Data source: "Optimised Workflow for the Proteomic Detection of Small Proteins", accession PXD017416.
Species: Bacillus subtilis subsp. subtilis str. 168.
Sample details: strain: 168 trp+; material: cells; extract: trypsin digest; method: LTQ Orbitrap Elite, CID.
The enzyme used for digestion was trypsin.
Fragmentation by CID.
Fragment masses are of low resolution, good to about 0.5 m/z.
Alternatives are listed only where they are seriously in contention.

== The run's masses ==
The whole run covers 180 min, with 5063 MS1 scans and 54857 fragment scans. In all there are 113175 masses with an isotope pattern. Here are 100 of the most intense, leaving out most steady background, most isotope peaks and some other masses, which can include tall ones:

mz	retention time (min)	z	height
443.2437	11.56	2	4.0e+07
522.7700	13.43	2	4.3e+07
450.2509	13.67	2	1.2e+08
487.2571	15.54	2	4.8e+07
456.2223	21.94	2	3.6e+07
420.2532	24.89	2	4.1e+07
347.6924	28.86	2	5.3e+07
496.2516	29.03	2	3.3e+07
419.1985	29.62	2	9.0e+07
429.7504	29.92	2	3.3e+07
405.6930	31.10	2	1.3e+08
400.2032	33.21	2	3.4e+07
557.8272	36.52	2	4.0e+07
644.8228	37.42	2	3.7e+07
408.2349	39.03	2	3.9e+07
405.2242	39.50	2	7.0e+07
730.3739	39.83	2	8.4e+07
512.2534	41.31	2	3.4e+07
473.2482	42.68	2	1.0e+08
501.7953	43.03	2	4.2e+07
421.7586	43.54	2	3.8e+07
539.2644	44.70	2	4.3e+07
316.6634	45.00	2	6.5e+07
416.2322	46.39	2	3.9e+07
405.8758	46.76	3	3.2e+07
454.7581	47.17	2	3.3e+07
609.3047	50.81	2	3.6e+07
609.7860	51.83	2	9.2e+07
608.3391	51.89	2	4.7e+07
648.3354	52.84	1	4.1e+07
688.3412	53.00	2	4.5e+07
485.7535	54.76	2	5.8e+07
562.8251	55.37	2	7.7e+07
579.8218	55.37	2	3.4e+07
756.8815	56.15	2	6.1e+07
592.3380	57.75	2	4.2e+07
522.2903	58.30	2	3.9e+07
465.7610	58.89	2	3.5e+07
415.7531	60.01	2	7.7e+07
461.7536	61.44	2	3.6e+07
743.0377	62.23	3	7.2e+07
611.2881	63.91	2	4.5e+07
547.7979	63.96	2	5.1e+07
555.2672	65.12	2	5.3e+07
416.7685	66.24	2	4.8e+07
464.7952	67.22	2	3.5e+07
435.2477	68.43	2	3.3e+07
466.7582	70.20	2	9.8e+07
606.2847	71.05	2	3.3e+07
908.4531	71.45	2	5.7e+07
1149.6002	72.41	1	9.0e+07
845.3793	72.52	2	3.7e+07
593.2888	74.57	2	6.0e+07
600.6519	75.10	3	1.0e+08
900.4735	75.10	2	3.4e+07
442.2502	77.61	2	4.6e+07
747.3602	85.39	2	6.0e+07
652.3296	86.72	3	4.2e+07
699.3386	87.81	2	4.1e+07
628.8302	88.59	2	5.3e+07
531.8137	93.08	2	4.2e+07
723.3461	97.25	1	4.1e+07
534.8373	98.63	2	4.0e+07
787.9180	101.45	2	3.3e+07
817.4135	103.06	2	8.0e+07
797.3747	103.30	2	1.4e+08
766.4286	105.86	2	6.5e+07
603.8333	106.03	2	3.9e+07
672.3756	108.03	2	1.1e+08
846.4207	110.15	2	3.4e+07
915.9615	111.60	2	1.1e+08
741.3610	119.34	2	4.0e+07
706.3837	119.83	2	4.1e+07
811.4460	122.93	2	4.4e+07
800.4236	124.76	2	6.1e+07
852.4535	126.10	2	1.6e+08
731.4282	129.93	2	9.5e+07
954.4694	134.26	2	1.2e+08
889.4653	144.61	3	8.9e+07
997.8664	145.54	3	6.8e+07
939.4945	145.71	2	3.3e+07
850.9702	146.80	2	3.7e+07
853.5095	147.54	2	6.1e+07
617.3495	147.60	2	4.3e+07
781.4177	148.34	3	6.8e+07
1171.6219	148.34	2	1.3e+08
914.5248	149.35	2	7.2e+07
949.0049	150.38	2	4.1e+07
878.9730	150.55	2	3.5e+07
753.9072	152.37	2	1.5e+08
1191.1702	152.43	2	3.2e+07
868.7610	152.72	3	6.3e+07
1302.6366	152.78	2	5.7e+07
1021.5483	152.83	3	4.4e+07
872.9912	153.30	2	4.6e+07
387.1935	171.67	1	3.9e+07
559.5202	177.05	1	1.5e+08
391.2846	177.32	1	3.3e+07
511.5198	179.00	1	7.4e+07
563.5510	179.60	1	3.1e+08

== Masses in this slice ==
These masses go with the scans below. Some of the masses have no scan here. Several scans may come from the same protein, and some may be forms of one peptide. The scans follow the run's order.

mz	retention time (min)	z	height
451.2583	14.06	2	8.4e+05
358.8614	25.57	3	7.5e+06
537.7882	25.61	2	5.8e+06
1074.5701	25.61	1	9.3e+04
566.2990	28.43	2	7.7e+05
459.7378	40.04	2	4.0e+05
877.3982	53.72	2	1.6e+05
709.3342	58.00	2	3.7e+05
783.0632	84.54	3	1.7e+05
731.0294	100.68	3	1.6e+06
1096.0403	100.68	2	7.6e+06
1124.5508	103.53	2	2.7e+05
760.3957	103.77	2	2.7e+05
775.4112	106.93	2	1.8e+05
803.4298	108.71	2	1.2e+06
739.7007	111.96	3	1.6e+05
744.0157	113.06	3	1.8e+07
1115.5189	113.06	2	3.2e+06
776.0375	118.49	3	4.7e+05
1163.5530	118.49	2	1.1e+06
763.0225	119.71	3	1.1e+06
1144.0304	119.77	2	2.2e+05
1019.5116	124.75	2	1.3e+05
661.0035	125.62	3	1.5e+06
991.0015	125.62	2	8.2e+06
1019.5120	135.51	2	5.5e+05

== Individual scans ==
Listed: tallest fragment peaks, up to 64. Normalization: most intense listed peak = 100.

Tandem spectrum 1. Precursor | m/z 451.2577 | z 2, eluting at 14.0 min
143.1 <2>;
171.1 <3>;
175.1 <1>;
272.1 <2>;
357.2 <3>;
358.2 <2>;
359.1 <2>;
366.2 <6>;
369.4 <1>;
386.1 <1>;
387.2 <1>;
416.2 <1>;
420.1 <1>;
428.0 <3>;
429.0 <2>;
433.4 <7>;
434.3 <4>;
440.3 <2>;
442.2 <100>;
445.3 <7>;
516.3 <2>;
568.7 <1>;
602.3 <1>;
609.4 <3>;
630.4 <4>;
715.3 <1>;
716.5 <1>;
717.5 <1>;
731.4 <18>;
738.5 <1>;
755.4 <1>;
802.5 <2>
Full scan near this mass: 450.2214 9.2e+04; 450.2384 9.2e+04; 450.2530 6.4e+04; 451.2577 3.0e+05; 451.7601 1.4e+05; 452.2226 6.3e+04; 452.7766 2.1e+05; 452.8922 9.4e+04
Best candidate: VATNAGQIK
Match confidence: 99%
From: Enolase (eno, P37869)
Fragment assignments:
171.1 b2
357.2 y7-18^2
366.2 y7^2
442.2 prec-18^2
445.3 y4
516.3 y5
630.4 y6
731.4 y7
755.4 b8
802.5 y8

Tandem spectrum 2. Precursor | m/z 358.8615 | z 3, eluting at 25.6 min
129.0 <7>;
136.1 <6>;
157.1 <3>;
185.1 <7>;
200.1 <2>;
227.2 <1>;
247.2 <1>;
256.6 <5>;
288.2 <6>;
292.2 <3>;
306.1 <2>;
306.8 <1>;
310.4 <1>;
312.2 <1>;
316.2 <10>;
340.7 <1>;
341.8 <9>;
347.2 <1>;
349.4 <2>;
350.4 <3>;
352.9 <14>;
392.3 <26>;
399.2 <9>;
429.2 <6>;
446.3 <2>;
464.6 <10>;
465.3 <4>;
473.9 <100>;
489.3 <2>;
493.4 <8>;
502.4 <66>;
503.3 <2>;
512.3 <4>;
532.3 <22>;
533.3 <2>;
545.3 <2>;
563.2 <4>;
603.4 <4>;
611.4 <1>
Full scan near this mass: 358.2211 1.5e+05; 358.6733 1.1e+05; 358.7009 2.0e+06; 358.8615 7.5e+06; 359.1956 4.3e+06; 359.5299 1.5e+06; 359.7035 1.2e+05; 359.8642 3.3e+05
Best candidate: AGYTAVISHR
Match confidence: 99%
From: Enolase (eno, P37869)
Fragment assignments:
129.0 b2
136.1 Y immonium
256.6 y4^2
292.2 b3
306.1 y5^2
316.2 y8^3
341.8 y6^2
352.9 prec-18^3
392.3 y7^2
399.2 y3
473.9 y8^2
493.4 y9-18^2
502.4 y9^2
512.3 y4
545.3 b6-18
563.2 b6
611.4 y5

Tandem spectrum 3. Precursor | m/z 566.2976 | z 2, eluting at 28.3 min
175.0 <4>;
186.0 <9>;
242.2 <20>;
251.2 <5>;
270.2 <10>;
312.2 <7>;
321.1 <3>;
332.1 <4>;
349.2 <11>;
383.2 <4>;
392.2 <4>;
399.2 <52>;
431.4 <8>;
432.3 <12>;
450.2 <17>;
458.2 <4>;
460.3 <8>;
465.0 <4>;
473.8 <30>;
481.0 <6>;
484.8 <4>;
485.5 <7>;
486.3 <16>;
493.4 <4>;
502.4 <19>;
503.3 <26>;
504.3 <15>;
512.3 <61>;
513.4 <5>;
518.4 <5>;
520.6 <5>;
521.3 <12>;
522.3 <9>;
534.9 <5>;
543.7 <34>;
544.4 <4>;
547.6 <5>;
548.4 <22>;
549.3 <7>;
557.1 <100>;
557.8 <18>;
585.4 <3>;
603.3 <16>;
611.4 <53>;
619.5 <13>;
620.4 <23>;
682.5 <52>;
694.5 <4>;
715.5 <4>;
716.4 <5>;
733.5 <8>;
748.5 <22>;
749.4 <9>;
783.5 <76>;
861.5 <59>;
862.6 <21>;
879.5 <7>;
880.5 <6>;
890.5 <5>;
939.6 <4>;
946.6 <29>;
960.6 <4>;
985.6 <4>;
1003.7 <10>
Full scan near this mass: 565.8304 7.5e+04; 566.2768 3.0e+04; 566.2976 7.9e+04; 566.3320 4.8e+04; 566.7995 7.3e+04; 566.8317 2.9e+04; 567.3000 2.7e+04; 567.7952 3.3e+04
Against scan 2, the neutral mass is about 57.02 Da heavier. The peaks in common include scan 2's y3, y4, y5, y8^2 and y9^2. Shifted by that mass: scan 2's b2 to 186.0, b3 to 349.2, b6 to 620.4.
Best candidate: (cam)-AGYTAVISHR
Match confidence: 85%
From: Enolase (eno, P37869)
Fragment assignments:
175.0 y1
186.0 b2
312.2 y2
321.1 a3
349.2 b3
399.2 y3
432.3 b4-18
450.2 b4
473.8 y8^2
502.4 y9^2
503.3 b5-18
512.3 y4
513.4 y4 M+1
521.3 b5
557.1 prec-18^2
611.4 y5
620.4 b6
682.5 y6
715.5 b7-18
733.5 b7
783.5 y7
939.6 b9-18
946.6 y8
985.6 y9-18
1003.7 y9

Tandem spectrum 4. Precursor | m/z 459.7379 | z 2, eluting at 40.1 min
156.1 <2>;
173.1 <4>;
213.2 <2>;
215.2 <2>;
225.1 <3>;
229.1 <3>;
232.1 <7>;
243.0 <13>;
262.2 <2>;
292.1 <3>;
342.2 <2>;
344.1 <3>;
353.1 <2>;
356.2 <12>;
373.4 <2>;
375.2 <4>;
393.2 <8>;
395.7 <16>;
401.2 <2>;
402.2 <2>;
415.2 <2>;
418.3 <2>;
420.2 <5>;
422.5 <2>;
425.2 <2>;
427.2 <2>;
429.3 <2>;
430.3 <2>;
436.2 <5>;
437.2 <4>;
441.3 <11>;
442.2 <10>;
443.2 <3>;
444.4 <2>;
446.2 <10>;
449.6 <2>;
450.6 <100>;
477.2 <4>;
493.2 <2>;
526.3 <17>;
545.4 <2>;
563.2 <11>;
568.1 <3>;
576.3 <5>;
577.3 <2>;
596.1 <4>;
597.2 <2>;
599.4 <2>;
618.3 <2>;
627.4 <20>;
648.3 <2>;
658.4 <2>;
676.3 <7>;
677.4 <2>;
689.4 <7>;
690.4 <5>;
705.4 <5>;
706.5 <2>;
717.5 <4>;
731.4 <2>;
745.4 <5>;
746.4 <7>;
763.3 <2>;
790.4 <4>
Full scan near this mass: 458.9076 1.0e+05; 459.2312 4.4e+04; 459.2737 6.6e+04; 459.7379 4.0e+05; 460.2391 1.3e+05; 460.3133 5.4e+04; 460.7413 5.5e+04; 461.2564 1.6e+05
Compared with scan 2, this peptide measures about 156.10 Da lighter. Shared peaks include scan 2's b3 and b6. Shifted by that mass, divided by the ion's charge: that scan's y3 to 243.0 (y2 here), y4 to 356.2 (y3 here), y8^2 to 395.7 (y7^2 here).
Best candidate: AGYTAVISH
Match confidence: 99%
From: Enolase (eno, P37869)
Fragment assignments:
156.1 y1
225.1 y2-18
243.0 y2
292.1 b3
356.2 y3
375.2 b4-18
393.2 b4
395.7 y7^2
436.2 a5
446.2 b5-18
450.6 prec-18^2
526.3 y5
563.2 b6
627.4 y6
648.3 a7
658.4 b7-18
676.3 b7
677.4 b7 M+1
745.4 b8-18
790.4 y7

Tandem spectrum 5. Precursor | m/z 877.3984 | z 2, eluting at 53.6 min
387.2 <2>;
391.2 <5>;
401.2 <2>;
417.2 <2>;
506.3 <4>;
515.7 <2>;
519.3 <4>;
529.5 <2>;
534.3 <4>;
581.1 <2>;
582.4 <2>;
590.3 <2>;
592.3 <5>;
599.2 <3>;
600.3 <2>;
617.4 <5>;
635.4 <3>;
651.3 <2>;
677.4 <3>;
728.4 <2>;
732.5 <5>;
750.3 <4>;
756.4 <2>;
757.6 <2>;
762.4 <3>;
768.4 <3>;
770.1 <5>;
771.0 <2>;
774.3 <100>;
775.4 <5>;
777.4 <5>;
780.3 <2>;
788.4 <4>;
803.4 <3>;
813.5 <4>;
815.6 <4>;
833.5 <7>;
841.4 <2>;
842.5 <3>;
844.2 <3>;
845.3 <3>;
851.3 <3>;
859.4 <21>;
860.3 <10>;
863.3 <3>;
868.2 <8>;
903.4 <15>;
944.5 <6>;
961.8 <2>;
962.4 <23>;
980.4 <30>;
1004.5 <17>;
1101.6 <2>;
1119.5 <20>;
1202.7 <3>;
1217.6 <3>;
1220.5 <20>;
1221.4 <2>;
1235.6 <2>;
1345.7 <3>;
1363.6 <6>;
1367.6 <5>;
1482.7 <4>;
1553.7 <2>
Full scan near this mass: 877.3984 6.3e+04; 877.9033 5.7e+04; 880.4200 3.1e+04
Best candidate: VTADFTDTEPSAQSER
Match confidence: 99%
From: Putative methyltransferase YqeM (yqeM, P54458)
Fragment assignments:
387.2 b4
391.2 y3
506.3 a5
519.3 y4
534.3 b5
590.3 y5
617.4 b6-18
635.4 b6
677.4 y6
750.3 b7
756.4 y7-18
774.3 y7
775.4 y7 M+1
777.4 y14^2
833.5 b8-18
851.3 b8
903.4 y8
962.4 b9-18
980.4 b9
1004.5 y9
1119.5 y10
1217.6 b12-18
1220.5 y11
1221.4 y11 M+1
1235.6 b12
1345.7 b13-18
1363.6 b13
1367.6 y12
1482.7 y13
1553.7 y14

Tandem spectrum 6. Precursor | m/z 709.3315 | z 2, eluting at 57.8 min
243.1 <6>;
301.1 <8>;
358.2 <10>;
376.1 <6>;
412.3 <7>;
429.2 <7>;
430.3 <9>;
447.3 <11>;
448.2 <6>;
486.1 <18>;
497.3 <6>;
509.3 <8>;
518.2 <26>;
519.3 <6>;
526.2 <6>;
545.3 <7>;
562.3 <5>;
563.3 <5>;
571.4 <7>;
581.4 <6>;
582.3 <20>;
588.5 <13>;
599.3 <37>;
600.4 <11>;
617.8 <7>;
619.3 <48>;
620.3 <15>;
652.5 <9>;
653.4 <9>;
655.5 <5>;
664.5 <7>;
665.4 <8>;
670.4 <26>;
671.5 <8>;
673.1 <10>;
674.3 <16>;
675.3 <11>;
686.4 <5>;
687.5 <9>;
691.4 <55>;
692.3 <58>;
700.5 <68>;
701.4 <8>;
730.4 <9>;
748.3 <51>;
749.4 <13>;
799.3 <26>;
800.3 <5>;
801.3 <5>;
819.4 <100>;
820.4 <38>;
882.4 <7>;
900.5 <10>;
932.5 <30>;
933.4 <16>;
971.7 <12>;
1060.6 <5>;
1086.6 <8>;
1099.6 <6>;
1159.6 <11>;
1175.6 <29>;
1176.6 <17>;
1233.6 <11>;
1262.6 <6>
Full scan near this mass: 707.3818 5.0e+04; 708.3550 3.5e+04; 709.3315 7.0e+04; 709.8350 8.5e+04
Best candidate: IEDQLAETAQYH
Match confidence: 99%
From: Enolase (eno, P37869)
Fragment assignments:
243.1 b2
301.1 y2-18
358.2 b3
429.2 y3-18
430.3 y3-17
447.3 y3
486.1 b4
518.2 y4
519.3 y4 M+1
571.4 a5
581.4 b5-18
582.3 b5-17
588.5 y10^2
599.3 b5
600.4 b5 M+1
619.3 y5
620.3 y5 M+1
670.4 b6
671.5 b6 M+1
700.5 prec-18^2
730.4 y6-18
748.3 y6
749.4 y6 M+1
799.3 b7
800.3 b7 M+1
801.3 y7-18
819.4 y7
820.4 y7 M+1
882.4 b8-18
900.5 b8
932.5 y8
933.4 y8 M+1
1060.6 y9
1099.6 b10
1175.6 y10
1176.6 y10 M+1
1262.6 b11

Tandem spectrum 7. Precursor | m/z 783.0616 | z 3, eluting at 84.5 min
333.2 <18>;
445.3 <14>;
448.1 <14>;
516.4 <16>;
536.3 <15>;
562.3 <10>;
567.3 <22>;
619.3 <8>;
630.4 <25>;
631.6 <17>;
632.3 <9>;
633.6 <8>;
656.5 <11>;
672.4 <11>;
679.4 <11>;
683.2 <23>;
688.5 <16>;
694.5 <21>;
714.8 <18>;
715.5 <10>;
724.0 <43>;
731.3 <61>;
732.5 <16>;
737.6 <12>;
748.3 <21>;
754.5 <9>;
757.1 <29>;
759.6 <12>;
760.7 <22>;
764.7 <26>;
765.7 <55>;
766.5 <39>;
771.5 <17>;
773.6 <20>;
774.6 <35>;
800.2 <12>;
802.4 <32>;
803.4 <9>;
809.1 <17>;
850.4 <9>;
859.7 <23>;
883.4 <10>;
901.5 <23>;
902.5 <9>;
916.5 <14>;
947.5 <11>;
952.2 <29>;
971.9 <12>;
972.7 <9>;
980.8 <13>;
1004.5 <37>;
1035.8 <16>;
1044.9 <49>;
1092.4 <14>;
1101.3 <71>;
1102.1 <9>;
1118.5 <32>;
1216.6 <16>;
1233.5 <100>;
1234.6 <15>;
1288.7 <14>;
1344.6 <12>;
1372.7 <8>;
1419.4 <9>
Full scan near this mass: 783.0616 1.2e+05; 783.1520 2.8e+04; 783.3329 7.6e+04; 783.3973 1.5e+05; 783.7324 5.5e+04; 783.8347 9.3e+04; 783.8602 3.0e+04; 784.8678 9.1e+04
Relative to scan 1, the neutral mass is about 1445.66 Da heavier. Shared peaks include that scan's y4, y5, y6, y7 and y8.
Best candidate: RSGETEDSTIADIAVATNAGQIK
Match confidence: 99%
From: Enolase (eno, P37869)
Fragment assignments:
445.3 y4
516.4 y5
630.4 y6
679.4 b13-18^2
688.5 b13^2
724.0 b14^2
731.3 y7
732.5 y7 M+1
773.6 b15^2
802.4 y8
803.4 y8 M+1
809.1 b16^2
850.4 b17-18^2
859.7 b17^2
883.4 y9-18
901.5 y9
902.5 y9 M+1
916.5 b18^2
952.2 b19^2
980.8 b20^2
1044.9 b21^2
1101.3 b22^2

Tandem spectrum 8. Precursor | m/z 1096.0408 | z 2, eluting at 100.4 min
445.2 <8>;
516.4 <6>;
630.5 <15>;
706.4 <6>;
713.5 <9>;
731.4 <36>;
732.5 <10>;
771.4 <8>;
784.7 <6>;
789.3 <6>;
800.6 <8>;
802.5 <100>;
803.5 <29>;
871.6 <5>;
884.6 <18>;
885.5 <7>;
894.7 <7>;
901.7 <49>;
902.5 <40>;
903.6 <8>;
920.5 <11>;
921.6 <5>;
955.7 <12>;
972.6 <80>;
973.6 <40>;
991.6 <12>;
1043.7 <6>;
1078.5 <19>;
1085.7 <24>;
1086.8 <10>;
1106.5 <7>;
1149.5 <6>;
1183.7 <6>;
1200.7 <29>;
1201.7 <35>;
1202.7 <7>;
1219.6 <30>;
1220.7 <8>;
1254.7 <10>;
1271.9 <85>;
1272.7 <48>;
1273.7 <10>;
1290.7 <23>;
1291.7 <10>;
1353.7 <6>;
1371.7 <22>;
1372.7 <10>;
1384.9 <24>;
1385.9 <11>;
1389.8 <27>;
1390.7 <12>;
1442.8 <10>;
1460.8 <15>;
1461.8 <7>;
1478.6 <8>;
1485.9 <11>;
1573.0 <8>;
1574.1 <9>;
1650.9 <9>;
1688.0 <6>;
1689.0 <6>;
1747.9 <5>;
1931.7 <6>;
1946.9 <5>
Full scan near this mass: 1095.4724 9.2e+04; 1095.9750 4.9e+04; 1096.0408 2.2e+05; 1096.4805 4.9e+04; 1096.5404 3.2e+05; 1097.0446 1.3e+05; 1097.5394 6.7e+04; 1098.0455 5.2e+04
Against scan 7, this peptide measures about 156.10 Da lighter. The peaks in common include scan 7's y4, y5, y6, y7, y8 and y9.
Best candidate: SGETEDSTIADIAVATNAGQIK
Match confidence: 99%
From: Enolase (eno, P37869)
Fragment assignments:
445.2 y4
516.4 y5
630.5 y6
706.4 b7
713.5 y7-18
731.4 y7
732.5 y7 M+1
789.3 b8-18
802.5 y8
803.5 y8 M+1
884.6 y9-17
885.5 y9-17 M+1
901.7 y9
920.5 b9
921.6 b9 M+1
955.7 y10-17
972.6 y10
973.6 y10 M+1
991.6 b10
1043.7 y21-18^2
1085.7 y11
1086.8 y11 M+1
1106.5 b11
1183.7 y12-17
1200.7 y12
1201.7 b12-18
1202.7 b12-18 M+1
1219.6 b12
1220.7 b12 M+1
1254.7 y13-17
1271.9 y13
1272.7 y13 M+1
1290.7 b13
1291.7 b13 M+1
1371.7 b14-18
1372.7 b14-18 M+1
1384.9 y14
1385.9 y14 M+1
1389.8 b14
1390.7 b14 M+1
1442.8 b15-18
1460.8 b15
1461.8 b15 M+1
1485.9 y15
1573.0 y16
1574.1 y16 M+1
1688.0 y17
1689.0 y17 M+1

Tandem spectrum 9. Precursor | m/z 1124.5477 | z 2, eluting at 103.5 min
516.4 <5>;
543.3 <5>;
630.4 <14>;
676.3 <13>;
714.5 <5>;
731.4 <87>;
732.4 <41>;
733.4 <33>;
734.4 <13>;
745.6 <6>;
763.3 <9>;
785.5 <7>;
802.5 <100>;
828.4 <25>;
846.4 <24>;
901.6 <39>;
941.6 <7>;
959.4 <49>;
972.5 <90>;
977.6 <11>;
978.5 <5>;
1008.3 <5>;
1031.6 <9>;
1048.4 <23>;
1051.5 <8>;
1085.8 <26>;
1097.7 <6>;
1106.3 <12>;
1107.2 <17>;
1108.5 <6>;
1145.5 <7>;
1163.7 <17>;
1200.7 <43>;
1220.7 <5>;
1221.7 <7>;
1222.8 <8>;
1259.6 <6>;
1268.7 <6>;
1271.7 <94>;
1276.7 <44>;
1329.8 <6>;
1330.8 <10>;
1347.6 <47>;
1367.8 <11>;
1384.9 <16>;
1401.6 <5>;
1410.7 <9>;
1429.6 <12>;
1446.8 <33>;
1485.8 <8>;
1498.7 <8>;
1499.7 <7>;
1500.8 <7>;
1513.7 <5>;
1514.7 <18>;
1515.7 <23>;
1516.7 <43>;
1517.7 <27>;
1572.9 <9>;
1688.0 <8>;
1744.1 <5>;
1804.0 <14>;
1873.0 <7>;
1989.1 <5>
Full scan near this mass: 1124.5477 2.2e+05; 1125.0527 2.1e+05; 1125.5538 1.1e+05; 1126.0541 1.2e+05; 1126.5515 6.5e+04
Relative to scan 8, this peptide measures about 57.01 Da heavier. The peaks in common include that scan's y10, y11, y12, y13, y14, y15, y16 and y17. Shifted by that mass: that scan's b7 to 763.3, b9 to 977.6, b10 to 1048.4, b11 to 1163.7, b12 to 1276.7.
Best candidate: (cam)-SGETEDSTIADIAVATNAGQIK
Match confidence: 55%
Also possible: SGETE(cam)DSTIADIAVATNAGQIK (confidence 5%)
Positional isomers that this scan does not fully resolve.
From: Enolase (eno, P37869), if the peptide is right
Fragment assignments (best match):
516.4 y5
630.4 y6
676.3 b6
714.5 y7-17
731.4 y7
732.4 y7 M+1
745.6 b7-18
763.3 b7
785.5 y8-17
802.5 y8
846.4 b8-18
901.6 y9
959.4 b9-18 or y19^2
972.5 y10
977.6 b9
978.5 b9 M+1
1048.4 b10
1085.8 y11
1145.5 b11-18
1163.7 b11
1200.7 y12
1259.6 b12-17
1271.7 y13
1276.7 b12
1329.8 b13-18
1347.6 b13
1367.8 y14-17
1384.9 y14
1446.8 b14
1485.8 y15
1500.8 b15-17
1572.9 y16
1688.0 y17
1804.0 b18
1989.1 b20

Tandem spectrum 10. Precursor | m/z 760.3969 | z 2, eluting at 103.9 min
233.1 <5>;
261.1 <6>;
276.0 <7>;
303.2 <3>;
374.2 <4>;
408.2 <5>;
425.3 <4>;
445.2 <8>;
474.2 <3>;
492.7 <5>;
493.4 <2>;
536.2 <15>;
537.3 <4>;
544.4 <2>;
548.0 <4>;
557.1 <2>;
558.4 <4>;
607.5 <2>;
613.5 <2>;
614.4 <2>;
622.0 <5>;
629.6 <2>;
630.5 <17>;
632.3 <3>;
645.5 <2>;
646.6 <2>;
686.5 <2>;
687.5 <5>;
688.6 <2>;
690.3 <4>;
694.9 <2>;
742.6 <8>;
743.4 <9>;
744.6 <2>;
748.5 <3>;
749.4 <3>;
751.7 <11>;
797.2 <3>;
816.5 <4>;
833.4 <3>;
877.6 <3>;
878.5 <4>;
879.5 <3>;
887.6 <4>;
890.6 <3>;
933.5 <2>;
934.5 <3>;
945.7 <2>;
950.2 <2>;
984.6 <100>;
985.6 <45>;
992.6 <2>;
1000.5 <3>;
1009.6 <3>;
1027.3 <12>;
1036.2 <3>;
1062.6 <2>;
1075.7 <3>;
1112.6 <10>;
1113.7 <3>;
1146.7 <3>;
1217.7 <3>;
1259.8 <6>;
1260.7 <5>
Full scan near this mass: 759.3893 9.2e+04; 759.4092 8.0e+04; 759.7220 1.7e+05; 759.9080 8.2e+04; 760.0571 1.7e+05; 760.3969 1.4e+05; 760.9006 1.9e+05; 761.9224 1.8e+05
Best candidate: FIFQPAEEIAAGAR
Match confidence: 99%
From: N-acetylcysteine deacetylase (scmP, P54955)
Fragment assignments:
233.1 a2
261.1 b2
303.2 y3
374.2 y4
408.2 b3
445.2 y5
536.2 b4
537.3 b4 M+1
558.4 y6
630.5 y12^2
686.5 b6-18
751.7 prec-18^2
833.4 b7
887.6 y9
934.5 a8
984.6 y10
985.6 y10 M+1
1075.7 b9
1112.6 y11
1113.7 y11 M+1
1146.7 b10
1217.7 b11
1259.8 y12
1260.7 y12 M+1

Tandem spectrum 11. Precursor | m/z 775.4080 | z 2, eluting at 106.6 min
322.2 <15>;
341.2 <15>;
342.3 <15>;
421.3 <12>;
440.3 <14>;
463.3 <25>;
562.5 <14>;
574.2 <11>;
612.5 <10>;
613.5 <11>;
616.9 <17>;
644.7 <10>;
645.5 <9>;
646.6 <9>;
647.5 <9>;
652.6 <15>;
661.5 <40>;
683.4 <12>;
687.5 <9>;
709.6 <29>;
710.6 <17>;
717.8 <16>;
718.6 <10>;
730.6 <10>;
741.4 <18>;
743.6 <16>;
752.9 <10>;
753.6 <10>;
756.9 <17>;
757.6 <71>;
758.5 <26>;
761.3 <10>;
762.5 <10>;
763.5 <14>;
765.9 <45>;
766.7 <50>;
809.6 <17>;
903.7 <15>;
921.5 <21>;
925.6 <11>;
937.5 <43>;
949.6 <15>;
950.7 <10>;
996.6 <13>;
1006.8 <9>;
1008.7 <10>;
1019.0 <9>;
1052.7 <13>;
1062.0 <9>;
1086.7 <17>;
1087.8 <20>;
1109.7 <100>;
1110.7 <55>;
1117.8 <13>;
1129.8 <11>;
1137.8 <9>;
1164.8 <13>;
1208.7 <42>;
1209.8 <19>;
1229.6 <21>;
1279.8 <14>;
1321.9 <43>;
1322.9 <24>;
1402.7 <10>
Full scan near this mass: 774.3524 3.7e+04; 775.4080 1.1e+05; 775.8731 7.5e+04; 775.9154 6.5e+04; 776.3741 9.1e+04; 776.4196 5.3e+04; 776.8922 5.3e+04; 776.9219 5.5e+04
Best candidate: VQLVGDDLFVTNTK as its M+1 isotope
Match confidence: 65%
Also possible: VQ(deam)LVGDDLFVTNTK (confidence 25%)
Deamidation and a 13C precursor both add about 1 Da.
From: Enolase (eno, P37869)
Fragment assignments (best match):
341.2 b3
440.3 b4
463.3 y4
562.5 y5
612.5 b6
661.5 y12^2
709.6 y6
710.6 y6 M+1
765.9 prec-18^2
937.5 y8
1052.7 y9
1086.7 b10
1109.7 y10
1110.7 y10 M+1
1208.7 y11
1209.8 y11 M+1
1321.9 y12
1322.9 y12 M+1
1402.7 b13

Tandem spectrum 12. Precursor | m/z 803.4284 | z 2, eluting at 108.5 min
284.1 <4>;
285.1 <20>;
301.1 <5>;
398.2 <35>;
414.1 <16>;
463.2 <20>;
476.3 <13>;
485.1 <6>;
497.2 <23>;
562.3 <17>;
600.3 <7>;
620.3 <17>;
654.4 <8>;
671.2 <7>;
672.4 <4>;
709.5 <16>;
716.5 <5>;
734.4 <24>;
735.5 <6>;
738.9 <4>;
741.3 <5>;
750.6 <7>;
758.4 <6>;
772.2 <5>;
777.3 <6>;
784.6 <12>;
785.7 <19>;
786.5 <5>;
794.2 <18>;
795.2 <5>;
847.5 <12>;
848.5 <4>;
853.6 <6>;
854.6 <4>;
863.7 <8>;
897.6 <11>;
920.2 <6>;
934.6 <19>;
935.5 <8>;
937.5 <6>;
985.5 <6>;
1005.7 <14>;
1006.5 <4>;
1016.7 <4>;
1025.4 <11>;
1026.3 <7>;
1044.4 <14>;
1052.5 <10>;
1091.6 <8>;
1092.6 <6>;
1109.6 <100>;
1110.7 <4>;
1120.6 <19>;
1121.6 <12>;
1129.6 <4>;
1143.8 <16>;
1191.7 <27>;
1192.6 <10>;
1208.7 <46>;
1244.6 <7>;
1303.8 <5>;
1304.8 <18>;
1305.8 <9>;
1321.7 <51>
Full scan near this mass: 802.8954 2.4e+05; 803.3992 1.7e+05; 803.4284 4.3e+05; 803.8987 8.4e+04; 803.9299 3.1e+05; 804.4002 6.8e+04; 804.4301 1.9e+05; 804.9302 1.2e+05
Best candidate: (cam)-VQLVGDDLFVTNTK
Match confidence: 70%
From: Enolase (eno, P37869), if the peptide is right
Fragment assignments:
285.1 b2
398.2 b3
463.2 y4
497.2 b4
562.3 y5
709.5 y6
897.6 b8
937.5 y8
1044.4 b9
1052.5 y9
1091.6 y10-18
1109.6 y10
1110.7 y10 M+1
1191.7 y11-17
1192.6 y11-17 M+1
1208.7 y11
1244.6 b11
1303.8 y12-18
1321.7 y12

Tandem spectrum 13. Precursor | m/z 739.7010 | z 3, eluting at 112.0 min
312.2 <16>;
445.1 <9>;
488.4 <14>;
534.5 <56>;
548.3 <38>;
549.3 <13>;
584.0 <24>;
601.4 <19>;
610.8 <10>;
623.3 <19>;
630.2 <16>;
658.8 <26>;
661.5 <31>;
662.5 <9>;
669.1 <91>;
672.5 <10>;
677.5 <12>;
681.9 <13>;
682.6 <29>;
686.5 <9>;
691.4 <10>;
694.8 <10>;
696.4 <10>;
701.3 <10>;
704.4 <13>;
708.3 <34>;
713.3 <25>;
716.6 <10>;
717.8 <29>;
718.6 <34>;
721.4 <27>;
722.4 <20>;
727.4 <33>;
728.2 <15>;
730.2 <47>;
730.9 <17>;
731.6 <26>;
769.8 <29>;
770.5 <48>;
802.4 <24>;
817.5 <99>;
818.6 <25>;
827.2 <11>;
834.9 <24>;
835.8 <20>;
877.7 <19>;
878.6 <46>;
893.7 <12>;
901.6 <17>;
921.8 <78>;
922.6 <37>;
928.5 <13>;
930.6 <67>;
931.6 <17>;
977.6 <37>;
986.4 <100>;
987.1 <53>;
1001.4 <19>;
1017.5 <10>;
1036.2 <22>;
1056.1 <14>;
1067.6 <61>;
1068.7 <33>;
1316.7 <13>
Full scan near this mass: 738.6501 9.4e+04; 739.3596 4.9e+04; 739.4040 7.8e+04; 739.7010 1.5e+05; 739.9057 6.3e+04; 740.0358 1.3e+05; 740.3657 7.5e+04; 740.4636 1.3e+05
Best candidate: (+26)-SGETEDSTIADIAVATNAGQIK
Match confidence: 25%
From: Enolase (eno, P37869), if the peptide is right
Fragment assignments:
445.1 y4
623.3 b12^2
630.2 y6
658.8 b13^2
708.3 b14^2
713.3 y7-18
731.6 y7
802.4 y8
901.6 y9
1017.5 b10
1036.2 b21^2
1316.7 b13

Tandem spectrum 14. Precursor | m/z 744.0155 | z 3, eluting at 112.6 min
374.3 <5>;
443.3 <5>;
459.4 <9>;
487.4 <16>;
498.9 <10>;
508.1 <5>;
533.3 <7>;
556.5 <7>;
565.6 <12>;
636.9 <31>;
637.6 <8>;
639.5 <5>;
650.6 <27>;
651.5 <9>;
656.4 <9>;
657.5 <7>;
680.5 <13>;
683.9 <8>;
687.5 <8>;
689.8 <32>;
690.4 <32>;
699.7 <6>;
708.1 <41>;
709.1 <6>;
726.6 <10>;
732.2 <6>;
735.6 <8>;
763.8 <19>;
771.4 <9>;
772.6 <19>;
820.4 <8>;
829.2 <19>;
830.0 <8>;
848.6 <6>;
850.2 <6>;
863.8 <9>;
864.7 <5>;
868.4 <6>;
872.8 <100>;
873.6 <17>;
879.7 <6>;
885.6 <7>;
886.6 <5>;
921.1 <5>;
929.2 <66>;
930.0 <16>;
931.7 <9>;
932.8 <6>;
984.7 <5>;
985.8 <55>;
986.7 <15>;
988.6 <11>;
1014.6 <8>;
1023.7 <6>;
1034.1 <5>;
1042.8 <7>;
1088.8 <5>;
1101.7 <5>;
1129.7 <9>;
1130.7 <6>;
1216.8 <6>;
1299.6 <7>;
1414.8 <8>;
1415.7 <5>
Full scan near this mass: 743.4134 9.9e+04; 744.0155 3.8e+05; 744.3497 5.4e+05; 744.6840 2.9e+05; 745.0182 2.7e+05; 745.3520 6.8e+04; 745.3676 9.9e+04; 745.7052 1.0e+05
Best candidate: YPIISIEDGLDENDWEGHK
Match confidence: 99%
From: Enolase (eno, P37869)
Fragment assignments:
374.3 b3
443.3 y7^2
459.4 a4
487.4 b4
565.6 y9^2
650.6 y11^2
656.4 y5
687.5 b6
689.8 y18^3
708.1 y12^2
771.4 y6
772.6 y13^2
829.2 y14^2
868.4 y7-17
872.8 y15^2
885.6 y7
929.2 y16^2
931.7 b8
932.8 b8 M+1
985.8 y17^2
988.6 b9
1014.6 y8
1042.8 b18^2
1101.7 b10
1129.7 y9
1130.7 y9 M+1
1216.8 b11
1299.6 y11
1414.8 y12
1415.7 y12 M+1

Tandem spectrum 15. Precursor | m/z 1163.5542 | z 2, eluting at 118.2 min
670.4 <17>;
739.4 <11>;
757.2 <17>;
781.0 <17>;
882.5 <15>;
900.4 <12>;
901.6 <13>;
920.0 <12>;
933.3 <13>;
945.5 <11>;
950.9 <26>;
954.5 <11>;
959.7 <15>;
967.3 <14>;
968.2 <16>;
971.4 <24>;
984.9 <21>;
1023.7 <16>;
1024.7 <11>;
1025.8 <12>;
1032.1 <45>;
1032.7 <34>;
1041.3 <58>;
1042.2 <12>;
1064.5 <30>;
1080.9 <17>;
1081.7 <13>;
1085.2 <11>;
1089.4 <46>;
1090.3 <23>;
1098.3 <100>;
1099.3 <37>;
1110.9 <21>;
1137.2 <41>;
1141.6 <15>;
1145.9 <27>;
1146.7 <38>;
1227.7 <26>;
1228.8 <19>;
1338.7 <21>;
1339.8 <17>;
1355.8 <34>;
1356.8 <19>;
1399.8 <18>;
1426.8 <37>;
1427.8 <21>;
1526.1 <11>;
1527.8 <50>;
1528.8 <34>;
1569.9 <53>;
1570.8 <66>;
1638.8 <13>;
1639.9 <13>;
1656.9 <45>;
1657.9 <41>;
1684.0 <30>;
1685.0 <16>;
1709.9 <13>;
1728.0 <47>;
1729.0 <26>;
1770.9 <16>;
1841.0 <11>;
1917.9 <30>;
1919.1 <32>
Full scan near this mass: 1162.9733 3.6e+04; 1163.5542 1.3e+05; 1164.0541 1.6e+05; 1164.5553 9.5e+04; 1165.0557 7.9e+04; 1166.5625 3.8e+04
Relative to scan 6, the neutral mass is about 908.45 Da heavier. Shared peaks include that scan's b6 and b8. Moved by the same mass: scan 6's y3 to 1355.8 (y11 here), y4 to 1426.8 (y12 here), y5 to 1527.8 (y13 here), y6 to 1656.9 (y14 here), y7 to 1728.0 (y15 here).
Best candidate: IEDQLAETAQYHGINSFYNL
Match confidence: 99%
From: Enolase (eno, P37869)
Fragment assignments:
670.4 b6
739.4 y6-18
757.2 y6
882.5 b8-18
900.4 b8
954.5 b9-17
959.7 b17^2
971.4 b9
1041.3 b18^2
1064.5 y9
1098.3 b19^2 or y19-18^2
1227.7 y10
1228.8 y10 M+1
1338.7 y11-17
1339.8 y11-17 M+1
1355.8 y11
1356.8 y11 M+1
1399.8 b12
1426.8 y12
1427.8 y12 M+1
1527.8 y13
1528.8 y13 M+1
1569.9 b14
1638.8 y14-18
1639.9 y14-18 M+1
1656.9 y14
1657.9 y14 M+1
1684.0 b15
1685.0 b15 M+1
1709.9 y15-18
1728.0 y15
1729.0 y15 M+1
1770.9 b16
1841.0 y16
1917.9 b17

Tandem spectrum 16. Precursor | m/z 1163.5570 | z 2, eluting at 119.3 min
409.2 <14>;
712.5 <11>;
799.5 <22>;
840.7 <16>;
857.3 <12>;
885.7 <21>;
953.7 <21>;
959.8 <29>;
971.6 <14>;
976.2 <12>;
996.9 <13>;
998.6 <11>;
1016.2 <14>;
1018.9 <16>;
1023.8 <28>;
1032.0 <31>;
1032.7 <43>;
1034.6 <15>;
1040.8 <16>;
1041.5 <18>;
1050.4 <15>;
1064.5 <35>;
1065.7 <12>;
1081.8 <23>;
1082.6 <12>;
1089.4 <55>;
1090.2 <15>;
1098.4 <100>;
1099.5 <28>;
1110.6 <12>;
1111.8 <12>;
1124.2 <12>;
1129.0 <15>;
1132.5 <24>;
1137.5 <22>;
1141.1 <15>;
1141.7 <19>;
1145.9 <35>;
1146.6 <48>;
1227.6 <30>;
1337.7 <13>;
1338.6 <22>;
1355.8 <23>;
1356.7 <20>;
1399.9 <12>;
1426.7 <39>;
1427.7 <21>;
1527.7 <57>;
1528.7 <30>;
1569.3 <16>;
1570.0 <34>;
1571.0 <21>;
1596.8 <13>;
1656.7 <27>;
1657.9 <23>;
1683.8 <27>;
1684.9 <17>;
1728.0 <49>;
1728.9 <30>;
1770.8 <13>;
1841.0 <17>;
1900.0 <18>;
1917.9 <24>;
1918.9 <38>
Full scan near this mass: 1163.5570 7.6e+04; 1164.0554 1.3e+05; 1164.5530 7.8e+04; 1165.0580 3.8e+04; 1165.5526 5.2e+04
Same precursor as scan 15. The peaks in common include that scan's y9, y10, y11, y12, y13, y14, y15 and y16.
Best candidate: IEDQLAETAQYHGINSFYNL
Match confidence: 99%
From: Enolase (eno, P37869)
Fragment assignments:
409.2 y3
799.5 b7
971.6 b9
976.2 y17-18^2
1064.5 y9
1098.4 b19^2 or y19-18^2
1227.6 y10
1337.7 y11-18
1338.6 y11-17
1355.8 y11
1356.7 y11 M+1
1399.9 b12
1426.7 y12
1427.7 y12 M+1
1527.7 y13
1528.7 y13 M+1
1570.0 b14
1571.0 b14 M+1
1656.7 y14
1657.9 y14 M+1
1683.8 b15
1684.9 b15 M+1
1728.0 y15
1728.9 y15 M+1
1770.8 b16
1841.0 y16
1900.0 b17-18
1917.9 b17

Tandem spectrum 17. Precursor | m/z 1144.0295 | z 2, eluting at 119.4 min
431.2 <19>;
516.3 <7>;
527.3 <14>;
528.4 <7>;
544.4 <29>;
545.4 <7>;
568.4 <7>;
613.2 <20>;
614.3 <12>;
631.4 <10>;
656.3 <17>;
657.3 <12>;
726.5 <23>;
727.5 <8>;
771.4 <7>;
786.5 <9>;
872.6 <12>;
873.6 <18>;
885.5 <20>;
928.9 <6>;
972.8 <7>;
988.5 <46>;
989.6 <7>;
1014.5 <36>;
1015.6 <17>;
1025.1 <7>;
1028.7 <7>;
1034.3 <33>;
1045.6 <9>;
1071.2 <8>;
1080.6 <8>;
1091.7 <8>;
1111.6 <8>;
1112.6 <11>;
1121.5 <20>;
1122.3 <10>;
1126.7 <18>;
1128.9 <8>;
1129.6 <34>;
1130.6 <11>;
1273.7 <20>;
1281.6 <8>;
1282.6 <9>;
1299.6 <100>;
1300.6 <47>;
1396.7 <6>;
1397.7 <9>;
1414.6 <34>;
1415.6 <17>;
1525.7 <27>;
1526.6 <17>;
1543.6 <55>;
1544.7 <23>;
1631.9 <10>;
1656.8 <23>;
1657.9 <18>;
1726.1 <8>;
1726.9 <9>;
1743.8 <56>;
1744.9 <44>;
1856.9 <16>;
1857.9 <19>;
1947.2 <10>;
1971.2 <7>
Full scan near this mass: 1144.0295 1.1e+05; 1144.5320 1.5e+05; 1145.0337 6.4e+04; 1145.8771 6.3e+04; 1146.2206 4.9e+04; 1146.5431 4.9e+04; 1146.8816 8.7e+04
Relative to scan 14, this peptide measures about 57.02 Da heavier. The peaks in common include scan 14's y6, y7, y8, y9, y11, y12, y15^2 and y16^2. Moved by the same mass: scan 14's b3 to 431.2, b4 to 544.4, b8 to 988.5, b9 to 1045.6, b11 to 1273.7.
Best candidate: (cam)-YPIISIEDGLDENDWEGHK
Match confidence: 85%
From: Enolase (eno, P37869)
Fragment assignments:
431.2 b3
516.3 a4
527.3 b4-17
544.4 b4
545.4 b4 M+1
631.4 b5
656.3 y5
726.5 b6-18
771.4 y6
872.6 y15^2
873.6 b7
885.5 y7
928.9 y16^2
988.5 b8
989.6 b8 M+1
1014.5 y8
1015.6 y8 M+1
1025.1 y18-18^2
1028.7 b9-17
1034.3 y18^2
1045.6 b9
1071.2 b18^2
1111.6 y9-18
1112.6 y9-17
1129.6 y9
1130.6 y9 M+1
1273.7 b11
1281.6 y11-18
1282.6 y11-17
1299.6 y11
1300.6 y11 M+1
1396.7 y12-18
1397.7 y12-17
1414.6 y12
1415.6 y12 M+1
1525.7 y13-18
1543.6 y13
1544.7 y13 M+1
1631.9 b14
1656.8 y14
1657.9 y14 M+1
1743.8 y15
1744.9 y15 M+1
1856.9 y16
1857.9 y16 M+1

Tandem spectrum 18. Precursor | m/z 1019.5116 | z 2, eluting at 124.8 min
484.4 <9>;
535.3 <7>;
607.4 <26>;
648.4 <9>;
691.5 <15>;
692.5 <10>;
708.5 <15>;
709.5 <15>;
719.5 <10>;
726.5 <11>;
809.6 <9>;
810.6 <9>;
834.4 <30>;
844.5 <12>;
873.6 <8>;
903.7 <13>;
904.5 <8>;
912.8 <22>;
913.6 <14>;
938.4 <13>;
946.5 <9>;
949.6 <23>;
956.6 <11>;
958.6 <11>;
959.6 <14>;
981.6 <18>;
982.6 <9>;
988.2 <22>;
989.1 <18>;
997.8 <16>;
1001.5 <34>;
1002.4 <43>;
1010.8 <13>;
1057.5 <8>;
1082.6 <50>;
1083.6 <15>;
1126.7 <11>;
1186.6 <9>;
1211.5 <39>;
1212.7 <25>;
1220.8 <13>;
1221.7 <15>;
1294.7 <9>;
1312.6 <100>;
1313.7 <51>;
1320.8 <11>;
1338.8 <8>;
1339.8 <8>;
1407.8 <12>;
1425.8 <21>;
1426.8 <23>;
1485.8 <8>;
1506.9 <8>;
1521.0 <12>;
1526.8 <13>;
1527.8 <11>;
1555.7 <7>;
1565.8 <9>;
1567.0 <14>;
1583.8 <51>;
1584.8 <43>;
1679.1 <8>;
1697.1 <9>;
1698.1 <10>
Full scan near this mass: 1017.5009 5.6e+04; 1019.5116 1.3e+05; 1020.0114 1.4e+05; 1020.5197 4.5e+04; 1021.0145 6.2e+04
Best candidate: VNQIGTLTETFDAIEM(cam)AK
Match confidence: 40%
Also possible: VNQIGTLTETFDAIE(cam)MAK (confidence 35%)
Positional isomers that this scan does not fully resolve.
From: Enolase (eno, P37869), if the peptide is right
Fragment assignments (best match):
484.4 a5
535.3 y4
648.4 y5
708.5 b7-18
719.5 y6
726.5 b7
809.6 b8-18
834.4 y7
938.4 b9-18
956.6 b9
981.6 y8
982.6 y8 M+1
1010.8 prec-18^2
1057.5 b10
1082.6 y9
1083.6 y9 M+1
1186.6 b11-18
1211.5 y10
1212.7 y10 M+1
1294.7 y11-18
1312.6 y11
1313.7 y11 M+1
1407.8 y12-18
1425.8 y12
1426.8 y12 M+1
1485.8 b14-18
1526.8 y13
1527.8 y13 M+1
1565.8 y14-18
1583.8 y14
1584.8 y14 M+1
1697.1 y15
1698.1 y15 M+1

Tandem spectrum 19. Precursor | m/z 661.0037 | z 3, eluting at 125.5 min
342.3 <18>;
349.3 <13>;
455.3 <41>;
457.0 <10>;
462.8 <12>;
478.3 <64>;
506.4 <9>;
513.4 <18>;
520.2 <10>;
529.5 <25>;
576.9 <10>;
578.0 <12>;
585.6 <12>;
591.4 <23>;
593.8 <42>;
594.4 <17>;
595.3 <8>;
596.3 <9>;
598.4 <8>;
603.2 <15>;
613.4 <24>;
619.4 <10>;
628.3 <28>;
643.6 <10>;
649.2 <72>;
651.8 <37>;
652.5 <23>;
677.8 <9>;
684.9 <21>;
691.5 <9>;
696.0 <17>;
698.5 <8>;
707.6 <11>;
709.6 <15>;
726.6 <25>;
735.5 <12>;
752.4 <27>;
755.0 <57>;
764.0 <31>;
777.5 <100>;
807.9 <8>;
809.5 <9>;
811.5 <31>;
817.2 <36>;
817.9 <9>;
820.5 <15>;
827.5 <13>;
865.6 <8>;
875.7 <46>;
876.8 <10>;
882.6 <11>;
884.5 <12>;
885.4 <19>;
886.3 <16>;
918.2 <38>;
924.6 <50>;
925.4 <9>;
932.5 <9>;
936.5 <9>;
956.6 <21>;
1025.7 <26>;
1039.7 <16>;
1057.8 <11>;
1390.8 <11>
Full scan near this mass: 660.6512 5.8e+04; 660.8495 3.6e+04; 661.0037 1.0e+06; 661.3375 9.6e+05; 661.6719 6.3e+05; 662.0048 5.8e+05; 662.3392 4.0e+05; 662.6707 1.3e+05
Best candidate: VNQIGTLTETFDAIEMAK
Match confidence: 99%
From: Enolase (eno, P37869)
Fragment assignments:
342.3 b3
349.3 y3
455.3 b4
462.8 y8^2
478.3 y4
513.4 y9^2
529.5 b10^2
578.0 y10^2
591.4 y5
603.2 b11^2
613.4 b6
628.3 y11^2
684.9 y12^2
696.0 b13^2
698.5 a7
726.6 b7 or y13-18^2
735.5 y13^2
752.4 b14^2
755.0 y14-18^2
764.0 y14^2
777.5 y7
807.9 b15-18^2
809.5 b8-18
811.5 y15-18^2
817.2 b15^2
820.5 y15^2
827.5 b8
875.7 y16-18^2
882.6 b16^2
884.5 y16^2
918.2 b17^2
924.6 y8
956.6 b9
1025.7 y9
1039.7 b10-18
1057.8 b10
1390.8 b13

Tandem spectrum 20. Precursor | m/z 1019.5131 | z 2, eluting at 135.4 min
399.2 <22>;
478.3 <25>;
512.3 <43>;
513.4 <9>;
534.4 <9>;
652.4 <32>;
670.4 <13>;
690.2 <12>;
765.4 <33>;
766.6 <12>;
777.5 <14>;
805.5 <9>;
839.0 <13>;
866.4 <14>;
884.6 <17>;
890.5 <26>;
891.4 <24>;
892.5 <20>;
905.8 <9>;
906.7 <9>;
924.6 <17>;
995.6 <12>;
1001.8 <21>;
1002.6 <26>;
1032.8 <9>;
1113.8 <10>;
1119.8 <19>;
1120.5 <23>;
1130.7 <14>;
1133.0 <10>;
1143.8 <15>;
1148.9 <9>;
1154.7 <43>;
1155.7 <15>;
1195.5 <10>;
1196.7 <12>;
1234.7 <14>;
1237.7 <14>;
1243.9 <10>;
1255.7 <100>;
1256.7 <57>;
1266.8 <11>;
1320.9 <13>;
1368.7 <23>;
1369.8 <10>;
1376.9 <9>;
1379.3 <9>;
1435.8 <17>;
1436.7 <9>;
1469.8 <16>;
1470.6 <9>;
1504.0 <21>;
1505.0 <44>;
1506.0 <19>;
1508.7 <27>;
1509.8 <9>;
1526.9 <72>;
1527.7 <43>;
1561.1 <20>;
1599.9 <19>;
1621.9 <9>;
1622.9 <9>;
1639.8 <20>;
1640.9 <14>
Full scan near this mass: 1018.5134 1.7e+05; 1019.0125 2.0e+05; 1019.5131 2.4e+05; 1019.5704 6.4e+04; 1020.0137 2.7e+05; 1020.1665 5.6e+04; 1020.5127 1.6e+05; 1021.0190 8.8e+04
Against scan 19, this peptide measures about 57.02 Da heavier. The peaks in common include that scan's y4, y7 and y8. Moved by the same mass: that scan's b3 to 399.2, b4 to 512.3, b6 to 670.4, b8 to 884.6.
Best candidate: (cam)-VNQIGTLTETFDAIEMAK
Match confidence: 70%
From: Enolase (eno, P37869), if the peptide is right
Fragment assignments:
399.2 b3
478.3 y4
512.3 b4
513.4 b4 M+1
652.4 b6-18
670.4 b6
765.4 b7-18
777.5 y7
866.4 b8-18
884.6 b8
924.6 y8
995.6 b9-18
1154.7 y10
1155.7 y10 M+1
1237.7 y11-18
1255.7 y11
1256.7 y11 M+1
1368.7 y12
1369.8 y12 M+1
1376.9 b12
1469.8 y13
1470.6 y13 M+1
1508.7 y14-18
1509.8 y14-18 M+1
1526.9 y14
1527.7 y14 M+1
1621.9 y15-18
1622.9 y15-18 M+1
1639.8 y15
1640.9 y15 M+1

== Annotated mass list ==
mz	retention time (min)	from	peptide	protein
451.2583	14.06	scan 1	VATNAGQIK	eno
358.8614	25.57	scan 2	AGYTAVISHR	eno
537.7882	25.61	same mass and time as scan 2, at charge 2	AGYTAVISHR	eno
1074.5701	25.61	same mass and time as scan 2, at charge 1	AGYTAVISHR	eno
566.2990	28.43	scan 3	(cam)-AGYTAVISHR	eno
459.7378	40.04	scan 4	AGYTAVISH	eno
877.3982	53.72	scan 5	VTADFTDTEPSAQSER	yqeM
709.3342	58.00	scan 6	IEDQLAETAQYH	eno
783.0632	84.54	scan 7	RSGETEDSTIADIAVATNAGQIK	eno
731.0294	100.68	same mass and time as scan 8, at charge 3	SGETEDSTIADIAVATNAGQIK	eno
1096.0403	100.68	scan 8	SGETEDSTIADIAVATNAGQIK	eno
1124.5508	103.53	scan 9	(cam)-SGETEDSTIADIAVATNAGQIK (uncertain)	eno, if the peptide is right
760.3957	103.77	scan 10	FIFQPAEEIAAGAR	scmP
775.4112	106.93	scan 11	VQLVGDDLFVTNTK as its M+1 isotope (uncertain)	eno
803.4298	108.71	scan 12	(cam)-VQLVGDDLFVTNTK (uncertain)	eno, if the peptide is right
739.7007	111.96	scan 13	(+26)-SGETEDSTIADIAVATNAGQIK (only a guess)	eno, if the peptide is right
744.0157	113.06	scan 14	YPIISIEDGLDENDWEGHK	eno
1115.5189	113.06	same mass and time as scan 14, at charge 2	YPIISIEDGLDENDWEGHK	eno
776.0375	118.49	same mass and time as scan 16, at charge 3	IEDQLAETAQYHGINSFYNL	eno
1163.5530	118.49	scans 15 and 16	IEDQLAETAQYHGINSFYNL	eno
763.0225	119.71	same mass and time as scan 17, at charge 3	(cam)-YPIISIEDGLDENDWEGHK	eno
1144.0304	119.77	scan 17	(cam)-YPIISIEDGLDENDWEGHK	eno
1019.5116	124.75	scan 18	VNQIGTLTETFDAIEM(cam)AK (only a guess)	eno, if the peptide is right
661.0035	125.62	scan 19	VNQIGTLTETFDAIEMAK	eno
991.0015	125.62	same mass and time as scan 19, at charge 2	VNQIGTLTETFDAIEMAK	eno
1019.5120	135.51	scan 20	(cam)-VNQIGTLTETFDAIEMAK (uncertain)	eno, if the peptide is right

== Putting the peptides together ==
- Scans 1, 2, 3, 4, 6, 7, 8, 11, 14, 15, 16, 17 and 19: 10 peptides of Enolase (eno, P37869). These scans cover residues 281-299, 309-322, 340-357, 359-390 and 409-428 of its 430 residues. Scans 9, 12, 13, 18 and 20 may belong here too.